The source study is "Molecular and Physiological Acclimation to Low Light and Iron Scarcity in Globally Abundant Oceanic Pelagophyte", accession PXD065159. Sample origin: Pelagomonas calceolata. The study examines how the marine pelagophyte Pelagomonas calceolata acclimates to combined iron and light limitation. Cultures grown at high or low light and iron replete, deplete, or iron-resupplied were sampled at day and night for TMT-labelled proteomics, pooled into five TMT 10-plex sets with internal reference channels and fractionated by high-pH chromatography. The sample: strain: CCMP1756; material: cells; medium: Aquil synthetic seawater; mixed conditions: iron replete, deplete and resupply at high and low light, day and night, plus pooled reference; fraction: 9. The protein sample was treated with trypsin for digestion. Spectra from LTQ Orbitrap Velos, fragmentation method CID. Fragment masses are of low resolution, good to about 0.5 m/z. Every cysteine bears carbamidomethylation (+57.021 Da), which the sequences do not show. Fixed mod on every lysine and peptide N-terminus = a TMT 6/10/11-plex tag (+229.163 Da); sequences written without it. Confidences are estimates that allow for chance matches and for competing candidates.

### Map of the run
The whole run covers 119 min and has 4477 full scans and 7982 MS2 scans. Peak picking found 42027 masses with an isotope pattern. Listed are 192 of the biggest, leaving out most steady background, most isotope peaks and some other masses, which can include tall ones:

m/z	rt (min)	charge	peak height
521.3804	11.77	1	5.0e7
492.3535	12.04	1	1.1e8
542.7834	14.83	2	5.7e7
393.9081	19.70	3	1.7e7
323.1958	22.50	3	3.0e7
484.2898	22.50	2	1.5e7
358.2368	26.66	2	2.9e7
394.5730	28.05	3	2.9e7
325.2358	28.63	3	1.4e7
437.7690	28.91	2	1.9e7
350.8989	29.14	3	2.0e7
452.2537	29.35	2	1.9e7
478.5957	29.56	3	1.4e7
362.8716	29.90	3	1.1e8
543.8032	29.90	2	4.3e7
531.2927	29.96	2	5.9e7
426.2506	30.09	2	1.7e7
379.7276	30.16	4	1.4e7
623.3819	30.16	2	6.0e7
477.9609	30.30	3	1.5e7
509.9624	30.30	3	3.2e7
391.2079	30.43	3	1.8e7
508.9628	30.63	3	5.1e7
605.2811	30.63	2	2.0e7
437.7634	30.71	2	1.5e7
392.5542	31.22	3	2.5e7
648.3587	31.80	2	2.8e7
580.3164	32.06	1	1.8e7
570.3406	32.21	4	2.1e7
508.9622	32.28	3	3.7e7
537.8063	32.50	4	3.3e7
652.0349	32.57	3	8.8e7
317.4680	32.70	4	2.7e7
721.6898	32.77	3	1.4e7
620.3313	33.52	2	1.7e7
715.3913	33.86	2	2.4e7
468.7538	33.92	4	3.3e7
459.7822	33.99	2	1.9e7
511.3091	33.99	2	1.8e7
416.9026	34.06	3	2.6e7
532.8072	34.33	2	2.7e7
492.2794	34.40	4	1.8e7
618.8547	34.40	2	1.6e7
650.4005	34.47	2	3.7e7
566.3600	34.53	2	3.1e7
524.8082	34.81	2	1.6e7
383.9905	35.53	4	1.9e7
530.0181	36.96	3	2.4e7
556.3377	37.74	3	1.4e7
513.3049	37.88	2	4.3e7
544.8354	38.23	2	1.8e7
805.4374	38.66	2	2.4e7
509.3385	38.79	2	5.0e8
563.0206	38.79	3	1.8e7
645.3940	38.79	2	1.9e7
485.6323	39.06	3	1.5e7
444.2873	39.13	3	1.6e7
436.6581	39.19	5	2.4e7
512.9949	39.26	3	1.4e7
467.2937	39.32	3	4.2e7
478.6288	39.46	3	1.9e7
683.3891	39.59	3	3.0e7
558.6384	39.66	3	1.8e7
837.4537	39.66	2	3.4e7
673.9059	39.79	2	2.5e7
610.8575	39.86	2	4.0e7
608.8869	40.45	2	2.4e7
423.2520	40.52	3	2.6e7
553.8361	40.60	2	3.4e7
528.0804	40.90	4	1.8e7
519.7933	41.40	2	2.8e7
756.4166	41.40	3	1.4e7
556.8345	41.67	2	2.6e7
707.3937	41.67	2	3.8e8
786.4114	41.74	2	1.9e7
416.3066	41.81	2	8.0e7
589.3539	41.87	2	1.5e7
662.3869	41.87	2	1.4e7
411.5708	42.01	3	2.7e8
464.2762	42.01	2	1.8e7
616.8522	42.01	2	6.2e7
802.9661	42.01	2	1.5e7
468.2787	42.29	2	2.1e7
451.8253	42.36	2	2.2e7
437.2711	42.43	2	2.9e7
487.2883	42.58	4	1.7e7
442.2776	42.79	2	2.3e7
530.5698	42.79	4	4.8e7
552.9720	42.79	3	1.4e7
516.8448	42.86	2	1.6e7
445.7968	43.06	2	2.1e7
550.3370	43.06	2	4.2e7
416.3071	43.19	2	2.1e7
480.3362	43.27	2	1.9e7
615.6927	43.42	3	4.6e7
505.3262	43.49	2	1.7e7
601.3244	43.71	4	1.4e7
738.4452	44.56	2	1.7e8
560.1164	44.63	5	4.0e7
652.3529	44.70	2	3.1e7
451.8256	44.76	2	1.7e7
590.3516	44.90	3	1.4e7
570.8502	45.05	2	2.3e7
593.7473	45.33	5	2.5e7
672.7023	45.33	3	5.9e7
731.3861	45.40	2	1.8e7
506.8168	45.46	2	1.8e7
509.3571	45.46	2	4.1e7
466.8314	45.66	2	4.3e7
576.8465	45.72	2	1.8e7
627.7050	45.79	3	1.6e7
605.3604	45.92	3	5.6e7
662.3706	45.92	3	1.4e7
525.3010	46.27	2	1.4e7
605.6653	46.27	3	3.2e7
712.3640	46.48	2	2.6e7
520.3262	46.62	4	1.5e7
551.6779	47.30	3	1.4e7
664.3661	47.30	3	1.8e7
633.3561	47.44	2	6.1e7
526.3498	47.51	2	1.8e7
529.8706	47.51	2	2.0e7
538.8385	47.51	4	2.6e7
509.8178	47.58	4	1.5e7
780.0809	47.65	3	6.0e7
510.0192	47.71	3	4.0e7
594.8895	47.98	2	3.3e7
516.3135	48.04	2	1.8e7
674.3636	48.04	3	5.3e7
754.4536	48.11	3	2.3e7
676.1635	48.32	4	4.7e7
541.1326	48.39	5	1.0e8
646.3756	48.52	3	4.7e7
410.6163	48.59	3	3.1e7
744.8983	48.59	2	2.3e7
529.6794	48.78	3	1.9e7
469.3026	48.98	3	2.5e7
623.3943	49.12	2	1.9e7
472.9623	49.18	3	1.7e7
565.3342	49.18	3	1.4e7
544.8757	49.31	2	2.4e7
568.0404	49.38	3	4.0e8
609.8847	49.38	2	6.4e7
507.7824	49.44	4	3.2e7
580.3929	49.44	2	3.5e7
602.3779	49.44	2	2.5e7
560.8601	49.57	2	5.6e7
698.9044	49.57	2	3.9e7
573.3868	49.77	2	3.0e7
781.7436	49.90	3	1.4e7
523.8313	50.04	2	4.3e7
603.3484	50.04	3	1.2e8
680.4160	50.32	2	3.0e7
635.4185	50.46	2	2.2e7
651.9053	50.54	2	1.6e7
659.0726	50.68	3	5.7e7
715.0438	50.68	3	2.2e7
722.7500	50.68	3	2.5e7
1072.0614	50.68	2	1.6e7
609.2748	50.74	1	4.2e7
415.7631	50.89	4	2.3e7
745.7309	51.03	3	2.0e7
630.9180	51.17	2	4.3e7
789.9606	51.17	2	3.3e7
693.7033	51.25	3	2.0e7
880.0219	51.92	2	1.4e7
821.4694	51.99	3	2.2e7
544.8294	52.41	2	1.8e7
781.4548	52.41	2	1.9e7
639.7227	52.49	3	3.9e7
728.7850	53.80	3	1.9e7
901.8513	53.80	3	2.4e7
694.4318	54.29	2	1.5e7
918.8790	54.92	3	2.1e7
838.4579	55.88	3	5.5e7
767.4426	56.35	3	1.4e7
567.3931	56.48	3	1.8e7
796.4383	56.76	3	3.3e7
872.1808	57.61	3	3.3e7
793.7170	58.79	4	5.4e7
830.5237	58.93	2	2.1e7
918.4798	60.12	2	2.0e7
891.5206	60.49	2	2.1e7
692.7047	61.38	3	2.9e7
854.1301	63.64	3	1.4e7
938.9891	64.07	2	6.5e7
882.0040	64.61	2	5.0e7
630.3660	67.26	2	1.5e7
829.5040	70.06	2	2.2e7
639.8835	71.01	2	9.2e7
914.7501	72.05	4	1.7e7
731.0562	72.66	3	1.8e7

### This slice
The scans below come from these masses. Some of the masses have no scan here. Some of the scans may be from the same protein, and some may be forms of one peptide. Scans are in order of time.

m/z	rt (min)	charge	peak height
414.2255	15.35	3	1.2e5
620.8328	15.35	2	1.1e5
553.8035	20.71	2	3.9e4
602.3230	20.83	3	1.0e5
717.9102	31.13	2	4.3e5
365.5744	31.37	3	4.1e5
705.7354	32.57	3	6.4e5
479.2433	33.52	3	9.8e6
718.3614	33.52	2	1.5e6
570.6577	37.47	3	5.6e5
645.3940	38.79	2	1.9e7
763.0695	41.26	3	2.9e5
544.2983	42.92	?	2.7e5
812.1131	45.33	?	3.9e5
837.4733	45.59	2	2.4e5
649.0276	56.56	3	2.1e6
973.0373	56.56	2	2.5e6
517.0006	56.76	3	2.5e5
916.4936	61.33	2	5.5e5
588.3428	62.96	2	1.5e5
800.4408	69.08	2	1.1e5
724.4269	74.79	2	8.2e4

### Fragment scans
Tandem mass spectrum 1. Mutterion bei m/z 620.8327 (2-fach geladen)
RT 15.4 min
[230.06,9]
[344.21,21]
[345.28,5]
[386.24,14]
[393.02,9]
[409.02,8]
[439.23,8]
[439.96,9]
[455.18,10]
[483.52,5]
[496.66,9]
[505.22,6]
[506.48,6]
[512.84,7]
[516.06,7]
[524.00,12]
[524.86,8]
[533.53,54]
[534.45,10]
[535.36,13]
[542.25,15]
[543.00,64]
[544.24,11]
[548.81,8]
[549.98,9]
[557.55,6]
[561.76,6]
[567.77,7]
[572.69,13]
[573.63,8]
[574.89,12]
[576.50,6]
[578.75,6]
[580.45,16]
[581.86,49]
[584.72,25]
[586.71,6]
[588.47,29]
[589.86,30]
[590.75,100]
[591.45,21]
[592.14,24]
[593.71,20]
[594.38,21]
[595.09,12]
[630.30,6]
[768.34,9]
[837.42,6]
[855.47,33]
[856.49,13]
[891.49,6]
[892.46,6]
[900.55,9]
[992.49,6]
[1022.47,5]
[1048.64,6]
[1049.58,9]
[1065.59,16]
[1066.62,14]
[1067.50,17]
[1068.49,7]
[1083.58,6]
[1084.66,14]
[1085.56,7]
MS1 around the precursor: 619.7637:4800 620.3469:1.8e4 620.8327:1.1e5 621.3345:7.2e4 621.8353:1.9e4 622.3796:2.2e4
Candidate: RSSSFNTGR
Match confidence: 98%
Close rivals: none
Marked peaks: b1 (386.24), b2-H2O or b6(2+) (455.18), b3-H2O (542.25), y5-H2O (576.50), y5 (594.38), b4-NH3 (630.30), y7 (768.34), y8-H2O (837.42), y8 (855.47), y8+i (856.49), b6-NH3 (891.49), b7-NH3 (992.49), b8-H2O (1048.64), b8-NH3 (1049.58)

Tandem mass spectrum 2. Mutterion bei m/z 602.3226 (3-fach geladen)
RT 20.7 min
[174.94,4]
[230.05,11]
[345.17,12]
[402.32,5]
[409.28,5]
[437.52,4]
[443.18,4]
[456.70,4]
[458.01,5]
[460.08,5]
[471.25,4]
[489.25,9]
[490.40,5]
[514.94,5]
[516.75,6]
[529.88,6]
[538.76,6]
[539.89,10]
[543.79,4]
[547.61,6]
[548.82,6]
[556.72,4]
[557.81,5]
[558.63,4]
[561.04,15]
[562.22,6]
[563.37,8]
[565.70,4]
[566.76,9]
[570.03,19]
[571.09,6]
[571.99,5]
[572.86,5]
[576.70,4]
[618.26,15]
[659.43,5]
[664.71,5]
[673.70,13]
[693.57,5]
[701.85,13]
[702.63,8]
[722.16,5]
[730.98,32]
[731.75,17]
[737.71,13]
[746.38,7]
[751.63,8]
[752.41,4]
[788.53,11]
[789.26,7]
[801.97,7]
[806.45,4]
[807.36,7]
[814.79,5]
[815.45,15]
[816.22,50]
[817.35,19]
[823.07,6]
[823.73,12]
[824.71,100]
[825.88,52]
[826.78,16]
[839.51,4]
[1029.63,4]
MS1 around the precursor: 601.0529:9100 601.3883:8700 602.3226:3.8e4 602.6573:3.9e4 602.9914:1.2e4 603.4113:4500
Candidate: DGSEQQNKGVER
Match confidence: 99%
Close rivals: none
Marked peaks: b1 (345.17), b2 (402.32), y5(2+) (409.28), y4-NH3 (443.18), b3-H2O (471.25), b3 (489.25), b4 (618.26), b8(2+) (673.70), b9(2+) (701.85), y11(2+) (730.98), b5 (746.38), b10(2+) (751.63), b11(2+) (816.22)

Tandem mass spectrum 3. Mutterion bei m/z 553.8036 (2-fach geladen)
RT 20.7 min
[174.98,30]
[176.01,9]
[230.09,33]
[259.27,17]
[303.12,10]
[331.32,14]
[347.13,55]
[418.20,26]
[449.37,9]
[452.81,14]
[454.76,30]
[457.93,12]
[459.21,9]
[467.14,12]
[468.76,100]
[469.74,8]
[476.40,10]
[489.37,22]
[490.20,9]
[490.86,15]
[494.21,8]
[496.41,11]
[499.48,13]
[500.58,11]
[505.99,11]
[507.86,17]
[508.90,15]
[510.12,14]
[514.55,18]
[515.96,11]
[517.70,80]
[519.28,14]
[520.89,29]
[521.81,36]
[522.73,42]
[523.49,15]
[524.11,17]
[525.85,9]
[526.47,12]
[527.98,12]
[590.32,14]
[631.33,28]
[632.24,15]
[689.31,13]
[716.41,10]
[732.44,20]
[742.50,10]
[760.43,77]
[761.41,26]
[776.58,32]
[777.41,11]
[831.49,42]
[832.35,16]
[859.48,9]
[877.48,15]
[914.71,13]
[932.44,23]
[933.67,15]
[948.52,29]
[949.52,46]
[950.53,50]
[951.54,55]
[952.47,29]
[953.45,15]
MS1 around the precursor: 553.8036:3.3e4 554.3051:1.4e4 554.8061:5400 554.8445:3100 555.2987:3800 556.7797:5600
Candidate: TSVNEATR
Match confidence: 99%
Close rivals: none
Marked peaks: y1 (174.98), a1 (303.12), b1 (331.32), y3 (347.13), b2 (418.20), y4-NH3 (459.21), a3 (489.37), y5 (590.32), b4 (631.33), b4+i (632.24), y6 (689.31), b5 (760.43), b5+i (761.41), b6 (831.49), b6+i (832.35), b7 (932.44)

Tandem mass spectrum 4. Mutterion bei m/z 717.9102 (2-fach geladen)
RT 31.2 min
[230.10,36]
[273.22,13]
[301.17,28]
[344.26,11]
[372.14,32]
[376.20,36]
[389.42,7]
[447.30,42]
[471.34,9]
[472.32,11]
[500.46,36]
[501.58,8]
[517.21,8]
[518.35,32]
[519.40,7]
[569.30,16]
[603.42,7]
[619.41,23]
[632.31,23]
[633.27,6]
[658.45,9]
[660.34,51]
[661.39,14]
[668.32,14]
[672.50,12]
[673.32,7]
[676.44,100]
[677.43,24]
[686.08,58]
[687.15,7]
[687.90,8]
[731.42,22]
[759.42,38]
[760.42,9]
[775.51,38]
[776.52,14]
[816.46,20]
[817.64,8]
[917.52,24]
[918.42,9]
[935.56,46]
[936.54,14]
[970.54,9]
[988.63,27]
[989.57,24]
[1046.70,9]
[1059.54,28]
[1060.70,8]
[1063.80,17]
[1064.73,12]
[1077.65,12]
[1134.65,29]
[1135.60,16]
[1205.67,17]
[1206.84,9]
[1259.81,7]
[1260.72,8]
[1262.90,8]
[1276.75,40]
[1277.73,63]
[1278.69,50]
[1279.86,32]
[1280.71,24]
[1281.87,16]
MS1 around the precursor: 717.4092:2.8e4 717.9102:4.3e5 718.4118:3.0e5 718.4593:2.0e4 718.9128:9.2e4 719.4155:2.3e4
Candidate: AAQCVGTAAK
Match confidence: 99%
Close rivals: none
Marked peaks: a1 (273.22), b1 (301.17), a2 (344.26), b2 (372.14), y1 (376.20), y2 (447.30), a3 (472.32), b3 (500.46), b3+i (501.58), y3 (518.35), y3+i (519.40), y4 (619.41), a4 (632.31), y5-H2O (658.45), b4 (660.34), b4+i (661.39), y5 (676.44), y5+i (677.43), a5 (731.42), b5 (759.42), b5+i (760.42), y6 (775.51), y6+i (776.52), b6 (816.46), b6+i (817.64), b7 (917.52), b7+i (918.42), y7 (935.56), y7+i (936.54), b8-H2O (970.54), b8 (988.63), b9 (1059.54), b9+i (1060.70), y9 (1134.65), y9+i (1135.60)

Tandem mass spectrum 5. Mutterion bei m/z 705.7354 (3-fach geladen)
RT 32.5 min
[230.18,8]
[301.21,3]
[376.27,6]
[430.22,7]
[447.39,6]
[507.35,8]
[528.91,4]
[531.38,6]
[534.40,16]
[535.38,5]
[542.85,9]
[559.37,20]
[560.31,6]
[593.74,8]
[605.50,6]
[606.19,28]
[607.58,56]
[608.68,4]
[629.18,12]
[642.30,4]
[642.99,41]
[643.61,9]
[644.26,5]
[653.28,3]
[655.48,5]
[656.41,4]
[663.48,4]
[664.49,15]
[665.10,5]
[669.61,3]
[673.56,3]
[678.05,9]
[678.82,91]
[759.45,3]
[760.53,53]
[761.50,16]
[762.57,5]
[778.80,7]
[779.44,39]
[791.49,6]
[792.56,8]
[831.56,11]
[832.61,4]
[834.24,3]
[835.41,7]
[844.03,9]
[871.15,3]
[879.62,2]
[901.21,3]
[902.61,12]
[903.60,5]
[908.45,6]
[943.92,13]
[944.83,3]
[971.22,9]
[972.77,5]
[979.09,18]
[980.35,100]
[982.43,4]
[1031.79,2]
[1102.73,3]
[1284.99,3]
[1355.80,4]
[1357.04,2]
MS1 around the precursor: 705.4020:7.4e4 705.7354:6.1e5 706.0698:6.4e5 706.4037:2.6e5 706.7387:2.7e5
Candidate: AEEPKAEAAPESAK
Match confidence: 99%
Close rivals: none
Marked peaks: b1 (301.21), y1 (376.27), b2 (430.22), y2 (447.39), b5(2+) or y8-H2O(2+) (507.35), a3 (531.38), y3 (534.40), y3+i (535.38), b6(2+) or y9-H2O(2+) (542.85), b3 (559.37), b3+i (560.31), b7(2+) (607.58), b8(2+) (642.99), y4 (663.48), b9(2+) (678.82), y5 (760.53), y5+i (761.50), y11(2+) (779.44), b11(2+) (791.49), y6 (831.56), y6+i (832.61), y7 (902.61), y7+i (903.60), y9 (1102.73), b9 (1355.80)

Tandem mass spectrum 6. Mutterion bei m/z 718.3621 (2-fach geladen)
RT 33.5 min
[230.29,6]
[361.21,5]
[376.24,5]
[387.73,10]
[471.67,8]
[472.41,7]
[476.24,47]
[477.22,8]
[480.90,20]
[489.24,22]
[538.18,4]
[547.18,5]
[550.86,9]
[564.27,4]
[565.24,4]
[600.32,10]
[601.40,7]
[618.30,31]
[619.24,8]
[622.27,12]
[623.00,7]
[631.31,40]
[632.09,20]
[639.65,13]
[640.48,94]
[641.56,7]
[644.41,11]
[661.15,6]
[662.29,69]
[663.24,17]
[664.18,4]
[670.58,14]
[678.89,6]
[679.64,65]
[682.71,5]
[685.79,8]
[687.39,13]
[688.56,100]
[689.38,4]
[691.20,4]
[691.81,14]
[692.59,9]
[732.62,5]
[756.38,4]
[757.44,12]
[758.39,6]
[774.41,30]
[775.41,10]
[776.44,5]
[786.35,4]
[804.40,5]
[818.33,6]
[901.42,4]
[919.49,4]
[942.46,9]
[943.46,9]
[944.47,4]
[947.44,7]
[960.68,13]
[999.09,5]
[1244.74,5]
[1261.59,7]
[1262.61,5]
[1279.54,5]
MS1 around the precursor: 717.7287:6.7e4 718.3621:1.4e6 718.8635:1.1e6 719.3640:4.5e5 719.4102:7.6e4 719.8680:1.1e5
Candidate: MDADRELSGGR
Match confidence: 99%
Close rivals: none
Marked peaks: b1 (361.21), y4 (376.24), y7(2+) (387.73), b2 (476.24), b2+i (477.22), y9(2+) (480.90), y5 (489.24), y10(2+) (538.18), b3 (547.18), y6-H2O (600.32), y6 (618.30), y6+i (619.24), b10(2+) (631.31), b4-H2O (644.41), b4 (662.29), b4+i (663.24), y7-H2O (756.38), y7-NH3 (757.44), y7-NH3+i (758.39), y7 (774.41), y7+i (775.41), b5 (818.33), a6 (919.49), y9-H2O (942.46), b6 (947.44), b10 (1261.59), b10+i (1262.61)

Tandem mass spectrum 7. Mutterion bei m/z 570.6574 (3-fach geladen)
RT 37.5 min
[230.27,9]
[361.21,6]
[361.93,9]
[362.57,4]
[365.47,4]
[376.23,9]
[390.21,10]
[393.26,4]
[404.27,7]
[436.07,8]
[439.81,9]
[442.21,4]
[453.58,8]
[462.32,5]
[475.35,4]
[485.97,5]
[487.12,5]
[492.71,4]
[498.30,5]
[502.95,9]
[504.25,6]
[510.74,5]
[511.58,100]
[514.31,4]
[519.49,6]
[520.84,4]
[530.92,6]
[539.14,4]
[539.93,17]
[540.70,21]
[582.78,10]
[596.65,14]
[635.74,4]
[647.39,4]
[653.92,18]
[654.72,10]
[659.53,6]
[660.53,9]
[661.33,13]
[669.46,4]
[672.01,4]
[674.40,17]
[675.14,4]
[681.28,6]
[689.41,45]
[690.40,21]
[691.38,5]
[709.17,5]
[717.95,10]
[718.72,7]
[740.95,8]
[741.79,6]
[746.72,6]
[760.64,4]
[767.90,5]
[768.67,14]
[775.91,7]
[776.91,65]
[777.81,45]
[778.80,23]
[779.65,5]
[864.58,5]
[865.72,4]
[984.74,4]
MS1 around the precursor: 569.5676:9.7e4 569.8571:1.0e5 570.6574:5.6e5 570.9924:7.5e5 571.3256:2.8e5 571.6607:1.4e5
Candidate: YKGVDGIENTR
Match confidence: 99%
Close rivals: none
Marked peaks: b2(2+) (376.23), y3 (390.21), b1 (393.26), b5(2+) (511.58), b6(2+) (539.93), b7(2+) (596.65), y10(2+) (659.53), b8(2+) (661.33), y6 (689.41), y6+i (690.40), b9(2+) (717.95), b10(2+) (768.67)

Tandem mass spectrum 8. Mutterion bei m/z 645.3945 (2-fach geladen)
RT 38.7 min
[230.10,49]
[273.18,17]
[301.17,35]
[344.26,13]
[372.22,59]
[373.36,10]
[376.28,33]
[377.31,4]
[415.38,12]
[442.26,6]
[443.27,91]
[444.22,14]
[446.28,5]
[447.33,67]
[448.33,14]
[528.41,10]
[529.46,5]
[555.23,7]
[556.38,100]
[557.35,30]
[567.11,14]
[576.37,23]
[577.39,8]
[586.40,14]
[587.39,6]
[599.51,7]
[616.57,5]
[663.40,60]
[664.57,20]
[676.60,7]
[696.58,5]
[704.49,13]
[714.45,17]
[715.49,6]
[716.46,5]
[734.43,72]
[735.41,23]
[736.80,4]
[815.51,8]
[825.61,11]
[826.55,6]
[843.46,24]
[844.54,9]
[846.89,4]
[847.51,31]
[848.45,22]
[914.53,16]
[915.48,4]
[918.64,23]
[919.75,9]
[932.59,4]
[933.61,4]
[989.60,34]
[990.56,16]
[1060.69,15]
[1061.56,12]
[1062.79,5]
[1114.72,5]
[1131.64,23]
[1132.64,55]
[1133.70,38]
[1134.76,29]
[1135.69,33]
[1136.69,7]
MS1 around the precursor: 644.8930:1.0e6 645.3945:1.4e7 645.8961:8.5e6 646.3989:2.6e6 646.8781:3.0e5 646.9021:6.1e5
Candidate: AAALASEAK
Match confidence: 99%
Close rivals: none
Marked peaks: a1 (273.18), b1 (301.17), a2 (344.26), b2 (372.22), b2+i (373.36), y1 (376.28), y1+i (377.31), a3 or y6-H2O(2+) (415.38), b3 (443.27), b3+i (444.22), y2 (447.33), y2+i (448.33), a4 (528.41), b4 (556.38), b4+i (557.35), y3 (576.37), y3+i (577.39), a5 (599.51), y4 (663.40), y4+i (664.57), b6-H2O (696.58), b6 (714.45), b6+i (715.49), y5 (734.43), y5+i (735.41), a7 (815.51), b7 (843.46), b7+i (844.54), y6 (847.51), y6+i (848.45), b8 (914.53), b8+i (915.48), y7 (918.64), y7+i (919.75), y8 (989.60), y8+i (990.56)

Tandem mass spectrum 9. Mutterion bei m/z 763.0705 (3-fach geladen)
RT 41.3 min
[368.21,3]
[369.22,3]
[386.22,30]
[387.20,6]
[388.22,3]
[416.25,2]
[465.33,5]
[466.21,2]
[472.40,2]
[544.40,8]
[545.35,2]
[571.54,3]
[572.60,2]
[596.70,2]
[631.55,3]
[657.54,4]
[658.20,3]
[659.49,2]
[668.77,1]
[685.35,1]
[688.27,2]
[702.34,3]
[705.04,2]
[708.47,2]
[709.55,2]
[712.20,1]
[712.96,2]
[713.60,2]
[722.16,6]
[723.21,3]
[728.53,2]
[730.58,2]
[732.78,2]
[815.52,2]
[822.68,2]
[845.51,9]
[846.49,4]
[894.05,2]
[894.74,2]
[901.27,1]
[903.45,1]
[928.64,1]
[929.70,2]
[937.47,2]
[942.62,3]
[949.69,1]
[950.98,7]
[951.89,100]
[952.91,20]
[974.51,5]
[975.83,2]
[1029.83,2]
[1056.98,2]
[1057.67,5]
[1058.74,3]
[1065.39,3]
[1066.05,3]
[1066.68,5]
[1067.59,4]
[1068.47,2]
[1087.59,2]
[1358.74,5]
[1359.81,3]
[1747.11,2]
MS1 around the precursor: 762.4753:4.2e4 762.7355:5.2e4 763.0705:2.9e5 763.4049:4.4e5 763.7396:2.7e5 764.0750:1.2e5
Candidate: GEAGSVDEIGVDAKDPNR
Match confidence: 99%
Close rivals: none
Marked peaks: y3-H2O (368.21), y3-NH3 (369.22), y3 (386.22), y3+i (387.20), b2 (416.25), y6(2+) (465.33), b4 (544.40), b4+i (545.35), b5 (631.55), y10(2+) (657.54), y11(2+) (722.16), b6 (730.58), b7 (845.51), b7+i (846.49), y6 (929.70), b15-H2O(2+) (942.62), b15(2+) (951.89), b8 (974.51), b9 (1087.59), b12 (1358.74), b12+i (1359.81)

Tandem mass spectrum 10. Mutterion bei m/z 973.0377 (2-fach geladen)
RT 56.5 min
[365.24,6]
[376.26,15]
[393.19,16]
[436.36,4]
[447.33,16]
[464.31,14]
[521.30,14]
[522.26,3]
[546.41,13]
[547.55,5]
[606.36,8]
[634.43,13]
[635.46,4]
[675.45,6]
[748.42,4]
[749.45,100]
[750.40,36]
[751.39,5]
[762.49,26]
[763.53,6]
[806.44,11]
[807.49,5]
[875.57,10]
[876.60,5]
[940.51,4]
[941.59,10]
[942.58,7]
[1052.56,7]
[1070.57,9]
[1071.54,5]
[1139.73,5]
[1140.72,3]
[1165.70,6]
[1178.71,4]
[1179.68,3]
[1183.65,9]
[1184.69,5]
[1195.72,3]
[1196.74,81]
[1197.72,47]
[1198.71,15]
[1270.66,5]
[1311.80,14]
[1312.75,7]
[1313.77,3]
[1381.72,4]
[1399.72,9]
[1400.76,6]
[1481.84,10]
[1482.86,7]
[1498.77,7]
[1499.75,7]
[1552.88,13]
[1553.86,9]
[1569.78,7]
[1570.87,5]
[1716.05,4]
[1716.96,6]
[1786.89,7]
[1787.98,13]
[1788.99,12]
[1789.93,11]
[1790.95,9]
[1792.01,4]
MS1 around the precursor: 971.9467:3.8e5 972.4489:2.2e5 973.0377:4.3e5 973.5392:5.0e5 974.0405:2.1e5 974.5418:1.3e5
Candidate: YAGLDGYTISEVAK
Match confidence: 99%
Close rivals: none
Marked peaks: a1 (365.24), y1 (376.26), b1 (393.19), a2 (436.36), y2 (447.33), b2 (464.31), b3 (521.30), b3+i (522.26), y3 (546.41), y3+i (547.55), a4 (606.36), b4 (634.43), b4+i (635.46), y4 (675.45), b5 (749.45), b5+i (750.40), y5 (762.49), y5+i (763.53), b6 (806.44), b6+i (807.49), y6 (875.57), y6+i (876.60), a7 (941.59), b8-H2O (1052.56), b8 (1070.57), b8+i (1071.54), y8 (1139.73), y8+i (1140.72), b9-H2O (1165.70), y9-H2O (1178.71), b9 (1183.65), b9+i (1184.69), y9 (1196.74), y9+i (1197.72), b10 (1270.66), y10 (1311.80), y10+i (1312.75), b11-H2O (1381.72), b11 (1399.72), b11+i (1400.76), y12 (1481.84), y12+i (1482.86), b12 (1498.77), b12+i (1499.75), y13 (1552.88), y13+i (1553.86), b13 (1569.78), b13+i (1570.87)

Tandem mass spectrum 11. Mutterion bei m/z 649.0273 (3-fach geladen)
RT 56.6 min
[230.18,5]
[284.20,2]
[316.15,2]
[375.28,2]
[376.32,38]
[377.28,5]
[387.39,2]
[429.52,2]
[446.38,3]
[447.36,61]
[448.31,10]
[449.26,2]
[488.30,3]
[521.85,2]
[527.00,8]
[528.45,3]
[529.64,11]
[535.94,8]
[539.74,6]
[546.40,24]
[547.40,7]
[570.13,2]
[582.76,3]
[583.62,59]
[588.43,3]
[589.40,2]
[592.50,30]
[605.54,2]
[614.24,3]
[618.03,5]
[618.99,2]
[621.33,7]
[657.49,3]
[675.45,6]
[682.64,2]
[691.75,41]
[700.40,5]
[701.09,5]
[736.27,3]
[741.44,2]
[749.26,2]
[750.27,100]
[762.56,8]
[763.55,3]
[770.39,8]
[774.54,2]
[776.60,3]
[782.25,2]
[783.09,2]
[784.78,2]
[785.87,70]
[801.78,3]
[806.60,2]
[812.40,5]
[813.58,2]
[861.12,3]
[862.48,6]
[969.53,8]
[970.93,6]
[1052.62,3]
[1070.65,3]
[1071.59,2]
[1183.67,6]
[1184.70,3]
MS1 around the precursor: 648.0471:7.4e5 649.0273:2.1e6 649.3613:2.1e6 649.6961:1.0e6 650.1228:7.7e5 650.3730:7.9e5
The same neutral mass as scan 10, at another charge and at about the same time. Recurring here: that scan's b6, b8, b9, y1, y2, y3, y4 and y5.
Candidate: YAGLDGYTISEVAK
Match confidence: 99%
Close rivals: none
Marked peaks: y1 (376.32), y1+i (377.28), b2-H2O (446.38), y2 (447.36), y2+i (448.31), y3-H2O (528.45), b8(2+) (535.94), y3 (546.40), y3+i (547.40), b9-H2O(2+) (583.62), b9(2+) (592.50), y4-H2O (657.49), y4 (675.45), b11-H2O(2+) (691.75), b11(2+) (700.40), b12(2+) (750.27), y5 (762.56), y5+i (763.55), b13(2+) (785.87), b6 (806.60), b7 (969.53), b8 (1070.65), b8+i (1071.59), b9 (1183.67), b9+i (1184.70)

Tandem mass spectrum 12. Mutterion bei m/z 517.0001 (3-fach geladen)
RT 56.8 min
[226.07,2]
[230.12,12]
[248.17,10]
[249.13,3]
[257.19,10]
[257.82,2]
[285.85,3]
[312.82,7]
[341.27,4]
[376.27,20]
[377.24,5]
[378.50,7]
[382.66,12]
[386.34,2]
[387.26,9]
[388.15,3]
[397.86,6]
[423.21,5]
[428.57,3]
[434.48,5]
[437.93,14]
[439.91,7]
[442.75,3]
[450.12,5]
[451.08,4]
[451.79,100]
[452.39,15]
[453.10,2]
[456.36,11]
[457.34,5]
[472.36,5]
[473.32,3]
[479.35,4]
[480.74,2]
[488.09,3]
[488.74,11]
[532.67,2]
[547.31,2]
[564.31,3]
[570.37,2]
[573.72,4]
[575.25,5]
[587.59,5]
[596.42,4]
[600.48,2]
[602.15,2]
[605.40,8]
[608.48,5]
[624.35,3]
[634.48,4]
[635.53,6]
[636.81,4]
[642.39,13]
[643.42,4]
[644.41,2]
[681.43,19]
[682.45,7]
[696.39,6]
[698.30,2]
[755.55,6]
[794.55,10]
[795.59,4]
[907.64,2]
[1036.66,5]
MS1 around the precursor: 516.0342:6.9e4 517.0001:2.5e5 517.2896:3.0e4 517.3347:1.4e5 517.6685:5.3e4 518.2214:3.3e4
Candidate: LLPQILEHK
Match confidence: 99%
Close rivals: none
Marked peaks: y2(2+) (257.19), b4(2+) (341.27), y1 (376.27), y1+i (377.24), b2 (456.36), b2+i (457.34), y7(2+) (547.31), y3-H2O (624.35), y3 (642.39), y3+i (643.42), b4 (681.43), b4+i (682.45), y4 (755.55), b5 (794.55), b5+i (795.59), b6 (907.64), b7 (1036.66)

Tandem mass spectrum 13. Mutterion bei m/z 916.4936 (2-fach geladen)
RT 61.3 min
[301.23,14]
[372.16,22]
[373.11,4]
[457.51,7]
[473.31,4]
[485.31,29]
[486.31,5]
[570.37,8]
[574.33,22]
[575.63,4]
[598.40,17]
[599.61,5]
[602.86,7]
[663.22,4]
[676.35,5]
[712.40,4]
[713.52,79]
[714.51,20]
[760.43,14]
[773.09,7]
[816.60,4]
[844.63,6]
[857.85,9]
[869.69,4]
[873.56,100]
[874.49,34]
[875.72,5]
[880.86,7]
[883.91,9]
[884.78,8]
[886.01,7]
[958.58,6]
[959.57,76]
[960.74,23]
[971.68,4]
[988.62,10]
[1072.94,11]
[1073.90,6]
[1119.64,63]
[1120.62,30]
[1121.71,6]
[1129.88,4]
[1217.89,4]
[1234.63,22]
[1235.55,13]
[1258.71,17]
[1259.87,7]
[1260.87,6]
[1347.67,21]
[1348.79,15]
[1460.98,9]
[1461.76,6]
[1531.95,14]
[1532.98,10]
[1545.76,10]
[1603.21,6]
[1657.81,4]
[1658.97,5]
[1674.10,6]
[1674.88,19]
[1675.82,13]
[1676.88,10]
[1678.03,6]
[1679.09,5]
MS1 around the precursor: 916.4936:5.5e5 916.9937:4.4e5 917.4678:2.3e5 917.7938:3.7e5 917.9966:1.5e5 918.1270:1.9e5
Candidate: AALLDMDLGETQGIR
Match confidence: 99%
Close rivals: none
Marked peaks: b1 (301.23), b2 (372.16), b2+i (373.11), a3 (457.51), y4 (473.31), b3 (485.31), b3+i (486.31), a4 (570.37), y5 (574.33), b4 (598.40), b5 (713.52), b5+i (714.51), y7 (760.43), a6 (816.60), b6 (844.63), y8 (873.56), y8+i (874.49), b7 (959.57), b7+i (960.74), y9 (988.62), y10 (1119.64), y10+i (1120.62), y11 (1234.63), y11+i (1235.55), b10 (1258.71), b10+i (1259.87), y12 (1347.67), y12+i (1348.79), y13 (1460.98), y14 (1531.95), y14+i (1532.98), b14 (1657.81), b14+i (1658.97)

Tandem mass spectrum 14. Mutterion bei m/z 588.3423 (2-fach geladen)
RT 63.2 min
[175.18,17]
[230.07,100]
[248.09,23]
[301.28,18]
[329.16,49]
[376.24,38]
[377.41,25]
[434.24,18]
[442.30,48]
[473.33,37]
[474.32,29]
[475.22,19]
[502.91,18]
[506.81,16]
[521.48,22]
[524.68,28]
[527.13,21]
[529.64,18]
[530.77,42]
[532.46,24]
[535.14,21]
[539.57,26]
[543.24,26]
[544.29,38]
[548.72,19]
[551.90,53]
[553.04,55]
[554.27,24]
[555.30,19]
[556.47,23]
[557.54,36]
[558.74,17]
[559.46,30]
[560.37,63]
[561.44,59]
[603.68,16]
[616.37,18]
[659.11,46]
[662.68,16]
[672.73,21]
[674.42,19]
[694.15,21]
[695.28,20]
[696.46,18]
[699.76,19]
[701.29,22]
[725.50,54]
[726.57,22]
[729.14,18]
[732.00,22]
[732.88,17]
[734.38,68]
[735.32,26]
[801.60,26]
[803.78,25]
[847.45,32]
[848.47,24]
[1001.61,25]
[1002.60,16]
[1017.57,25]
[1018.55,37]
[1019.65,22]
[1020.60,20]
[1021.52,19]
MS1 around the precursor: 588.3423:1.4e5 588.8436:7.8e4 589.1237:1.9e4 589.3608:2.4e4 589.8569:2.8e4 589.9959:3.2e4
Candidate: VLPWFER
Match confidence: 55%
Close rivals: none
Marked peaks: y1 (175.18), a1 (301.28), b1 (329.16), y3-NH3 (434.24), b2 (442.30), b4 (725.50), b4+i (726.57), y5 (734.38), y5+i (735.32), y6 (847.45), b6 (1001.61), b6+i (1002.60)

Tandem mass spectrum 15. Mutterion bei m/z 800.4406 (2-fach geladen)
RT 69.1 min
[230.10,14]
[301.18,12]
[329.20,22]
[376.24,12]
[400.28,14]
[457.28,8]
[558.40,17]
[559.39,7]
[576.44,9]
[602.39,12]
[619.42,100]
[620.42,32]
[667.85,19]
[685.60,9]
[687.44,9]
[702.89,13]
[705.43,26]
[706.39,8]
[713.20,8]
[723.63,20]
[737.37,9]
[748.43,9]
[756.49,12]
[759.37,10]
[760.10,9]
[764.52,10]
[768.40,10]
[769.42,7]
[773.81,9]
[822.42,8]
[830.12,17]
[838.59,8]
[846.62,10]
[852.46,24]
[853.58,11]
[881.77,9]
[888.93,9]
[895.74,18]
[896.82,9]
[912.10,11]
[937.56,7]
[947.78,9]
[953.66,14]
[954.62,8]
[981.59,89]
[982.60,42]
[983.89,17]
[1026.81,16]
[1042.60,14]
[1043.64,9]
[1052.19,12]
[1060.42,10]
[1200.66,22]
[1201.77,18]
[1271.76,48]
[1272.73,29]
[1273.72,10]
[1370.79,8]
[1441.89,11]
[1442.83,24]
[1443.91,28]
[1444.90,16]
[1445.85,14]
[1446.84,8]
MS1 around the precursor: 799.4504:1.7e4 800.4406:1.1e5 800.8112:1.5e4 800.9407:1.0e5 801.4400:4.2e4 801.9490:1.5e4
Candidate: VAGTFFEPFSLR
Match confidence: 99%
Close rivals: none
Marked peaks: b1 (329.20), b2 (400.28), b3 (457.28), b4 (558.40), b4+i (559.39), y5-NH3 (602.39), y5 (619.42), y5+i (620.42), b5-H2O (687.44), b5 (705.43), b5+i (706.39), y6 (748.43), b6 (852.46), b6+i (853.58), b7 (981.59), b7+i (982.60), y8 (1042.60), y8+i (1043.64), y10 (1200.66), y10+i (1201.77), y11 (1271.76), y11+i (1272.73)

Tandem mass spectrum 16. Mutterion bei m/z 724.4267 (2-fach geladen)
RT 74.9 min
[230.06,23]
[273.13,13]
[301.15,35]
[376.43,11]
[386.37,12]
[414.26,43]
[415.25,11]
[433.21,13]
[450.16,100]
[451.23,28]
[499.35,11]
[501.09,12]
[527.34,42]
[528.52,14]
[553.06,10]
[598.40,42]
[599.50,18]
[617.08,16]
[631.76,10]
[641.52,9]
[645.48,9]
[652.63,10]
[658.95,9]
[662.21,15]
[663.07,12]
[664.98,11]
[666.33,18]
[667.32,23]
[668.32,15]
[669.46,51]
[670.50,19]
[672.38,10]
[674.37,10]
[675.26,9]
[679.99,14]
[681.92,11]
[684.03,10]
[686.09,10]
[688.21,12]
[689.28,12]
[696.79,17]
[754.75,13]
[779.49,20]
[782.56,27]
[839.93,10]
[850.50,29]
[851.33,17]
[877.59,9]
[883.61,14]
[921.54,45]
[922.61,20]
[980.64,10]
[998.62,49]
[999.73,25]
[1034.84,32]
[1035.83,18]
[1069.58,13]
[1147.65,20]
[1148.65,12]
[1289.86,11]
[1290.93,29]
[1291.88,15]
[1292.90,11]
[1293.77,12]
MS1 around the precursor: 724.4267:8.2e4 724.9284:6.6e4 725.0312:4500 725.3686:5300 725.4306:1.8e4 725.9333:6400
Candidate: ALLAALTDAFGR
Match confidence: 99%
Close rivals: none
Marked peaks: a1 (273.13), b1 (301.15), a2 (386.37), b2 (414.26), b2+i (415.25), y4-NH3 (433.21), y4 (450.16), y4+i (451.23), a3 (499.35), b3 (527.34), b3+i (528.52), b4 (598.40), b4+i (599.50), a5 (641.52), y6 (666.33), b5 (669.46), b5+i (670.50), y7 (779.49), b6 (782.56), y8 (850.50), y8+i (851.33), b7 (883.61), y9 (921.54), y9+i (922.61), b8-H2O (980.64), b8 (998.62), b8+i (999.73), b9 (1069.58), y11 (1147.65), y11+i (1148.65)

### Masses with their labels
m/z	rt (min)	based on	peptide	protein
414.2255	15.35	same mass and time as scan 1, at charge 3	RSSSFNTGR	GDP-mannose 4,6-dehydratase (A0A8J2WW38)
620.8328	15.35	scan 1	RSSSFNTGR	GDP-mannose 4,6-dehydratase (A0A8J2WW38)
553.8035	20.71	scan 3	TSVNEATR	TOG domain-containing protein (A0A7S4E5T3)
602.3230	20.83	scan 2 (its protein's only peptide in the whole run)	DGSEQQNKGVER	Uncharacterized protein (A0A7S4A6P7) (rests on one peptide)
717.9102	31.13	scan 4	AAQCVGTAAK	TOG domain-containing protein (A0A7S4E5T3)
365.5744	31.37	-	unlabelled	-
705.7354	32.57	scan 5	AEEPKAEAAPESAK	Plastid light harvesting protein (A0A8J2SUI6)
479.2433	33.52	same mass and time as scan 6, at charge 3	MDADRELSGGR	Enoyl-[acyl-carrier-protein] reductase (NADH) (A0A8J2SJX8)
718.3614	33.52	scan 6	MDADRELSGGR	Enoyl-[acyl-carrier-protein] reductase (NADH) (A0A8J2SJX8)
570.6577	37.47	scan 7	YKGVDGIENTR	Plastid light harvesting protein (A0A8J2SUI6)
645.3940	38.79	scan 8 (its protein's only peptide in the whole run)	AAALASEAK	Uncharacterized protein (A0A8J2WRI8) (rests on one peptide)
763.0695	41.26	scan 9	GEAGSVDEIGVDAKDPNR	GDP-mannose 4,6-dehydratase (A0A8J2WW38)
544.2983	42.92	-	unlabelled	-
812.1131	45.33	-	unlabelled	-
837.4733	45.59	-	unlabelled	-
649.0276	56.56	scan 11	YAGLDGYTISEVAK	Enoyl-[acyl-carrier-protein] reductase (NADH) (A0A8J2SJX8)
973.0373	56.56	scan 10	YAGLDGYTISEVAK	Enoyl-[acyl-carrier-protein] reductase (NADH) (A0A8J2SJX8)
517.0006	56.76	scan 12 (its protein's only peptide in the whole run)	LLPQILEHK	DNA-directed RNA polymerase subunit beta (A0A8J2SCH3) (rests on one peptide)
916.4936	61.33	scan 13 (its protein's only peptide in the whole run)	AALLDMDLGETQGIR	Phosphoglycerate mutase (2,3-diphosphoglycerate-dependent) (A0A7S3ZXB9) (rests on one peptide)
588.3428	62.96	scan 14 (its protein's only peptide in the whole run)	VLPWFER (uncertain)	Sulfotransferase domain-containing protein (A0A7S4ED76), if the peptide is right (rests on one peptide)
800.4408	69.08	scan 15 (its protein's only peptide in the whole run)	VAGTFFEPFSLR	Neurotransmitter-gated ion-channel ligand-binding domain-containing protein (A0A7S4A8L1) (rests on one peptide)
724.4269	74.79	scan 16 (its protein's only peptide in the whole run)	ALLAALTDAFGR	ABC1 atypical kinase-like domain-containing protein (A0A8J2SEY1) (rests on one peptide)

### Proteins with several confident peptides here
- Scans 1 and 9: 2 peptides of GDP-mannose 4,6-dehydratase (PECAL_2P28640, A0A8J2WW38). These scans cover residues 42-50 and 285-302 of its 363 residues.
- Scans 3 and 4: 2 peptides of TOG domain-containing protein (PCAL00307_LOCUS7219, A0A7S4E5T3). These scans cover residues 86-93 and 215-224 of its 432 residues.
- Scans 5 and 7: 2 peptides of Plastid light harvesting protein (PECAL_5P18090, A0A8J2SUI6). These scans cover residues 91-115 of its 360 residues.
- Scans 6, 10 and 11: 2 peptides of Enoyl-[acyl-carrier-protein] reductase (NADH) (PECAL_2P14450, A0A8J2SJX8). These scans cover residues 88-98 and 128-141 of its 346 residues.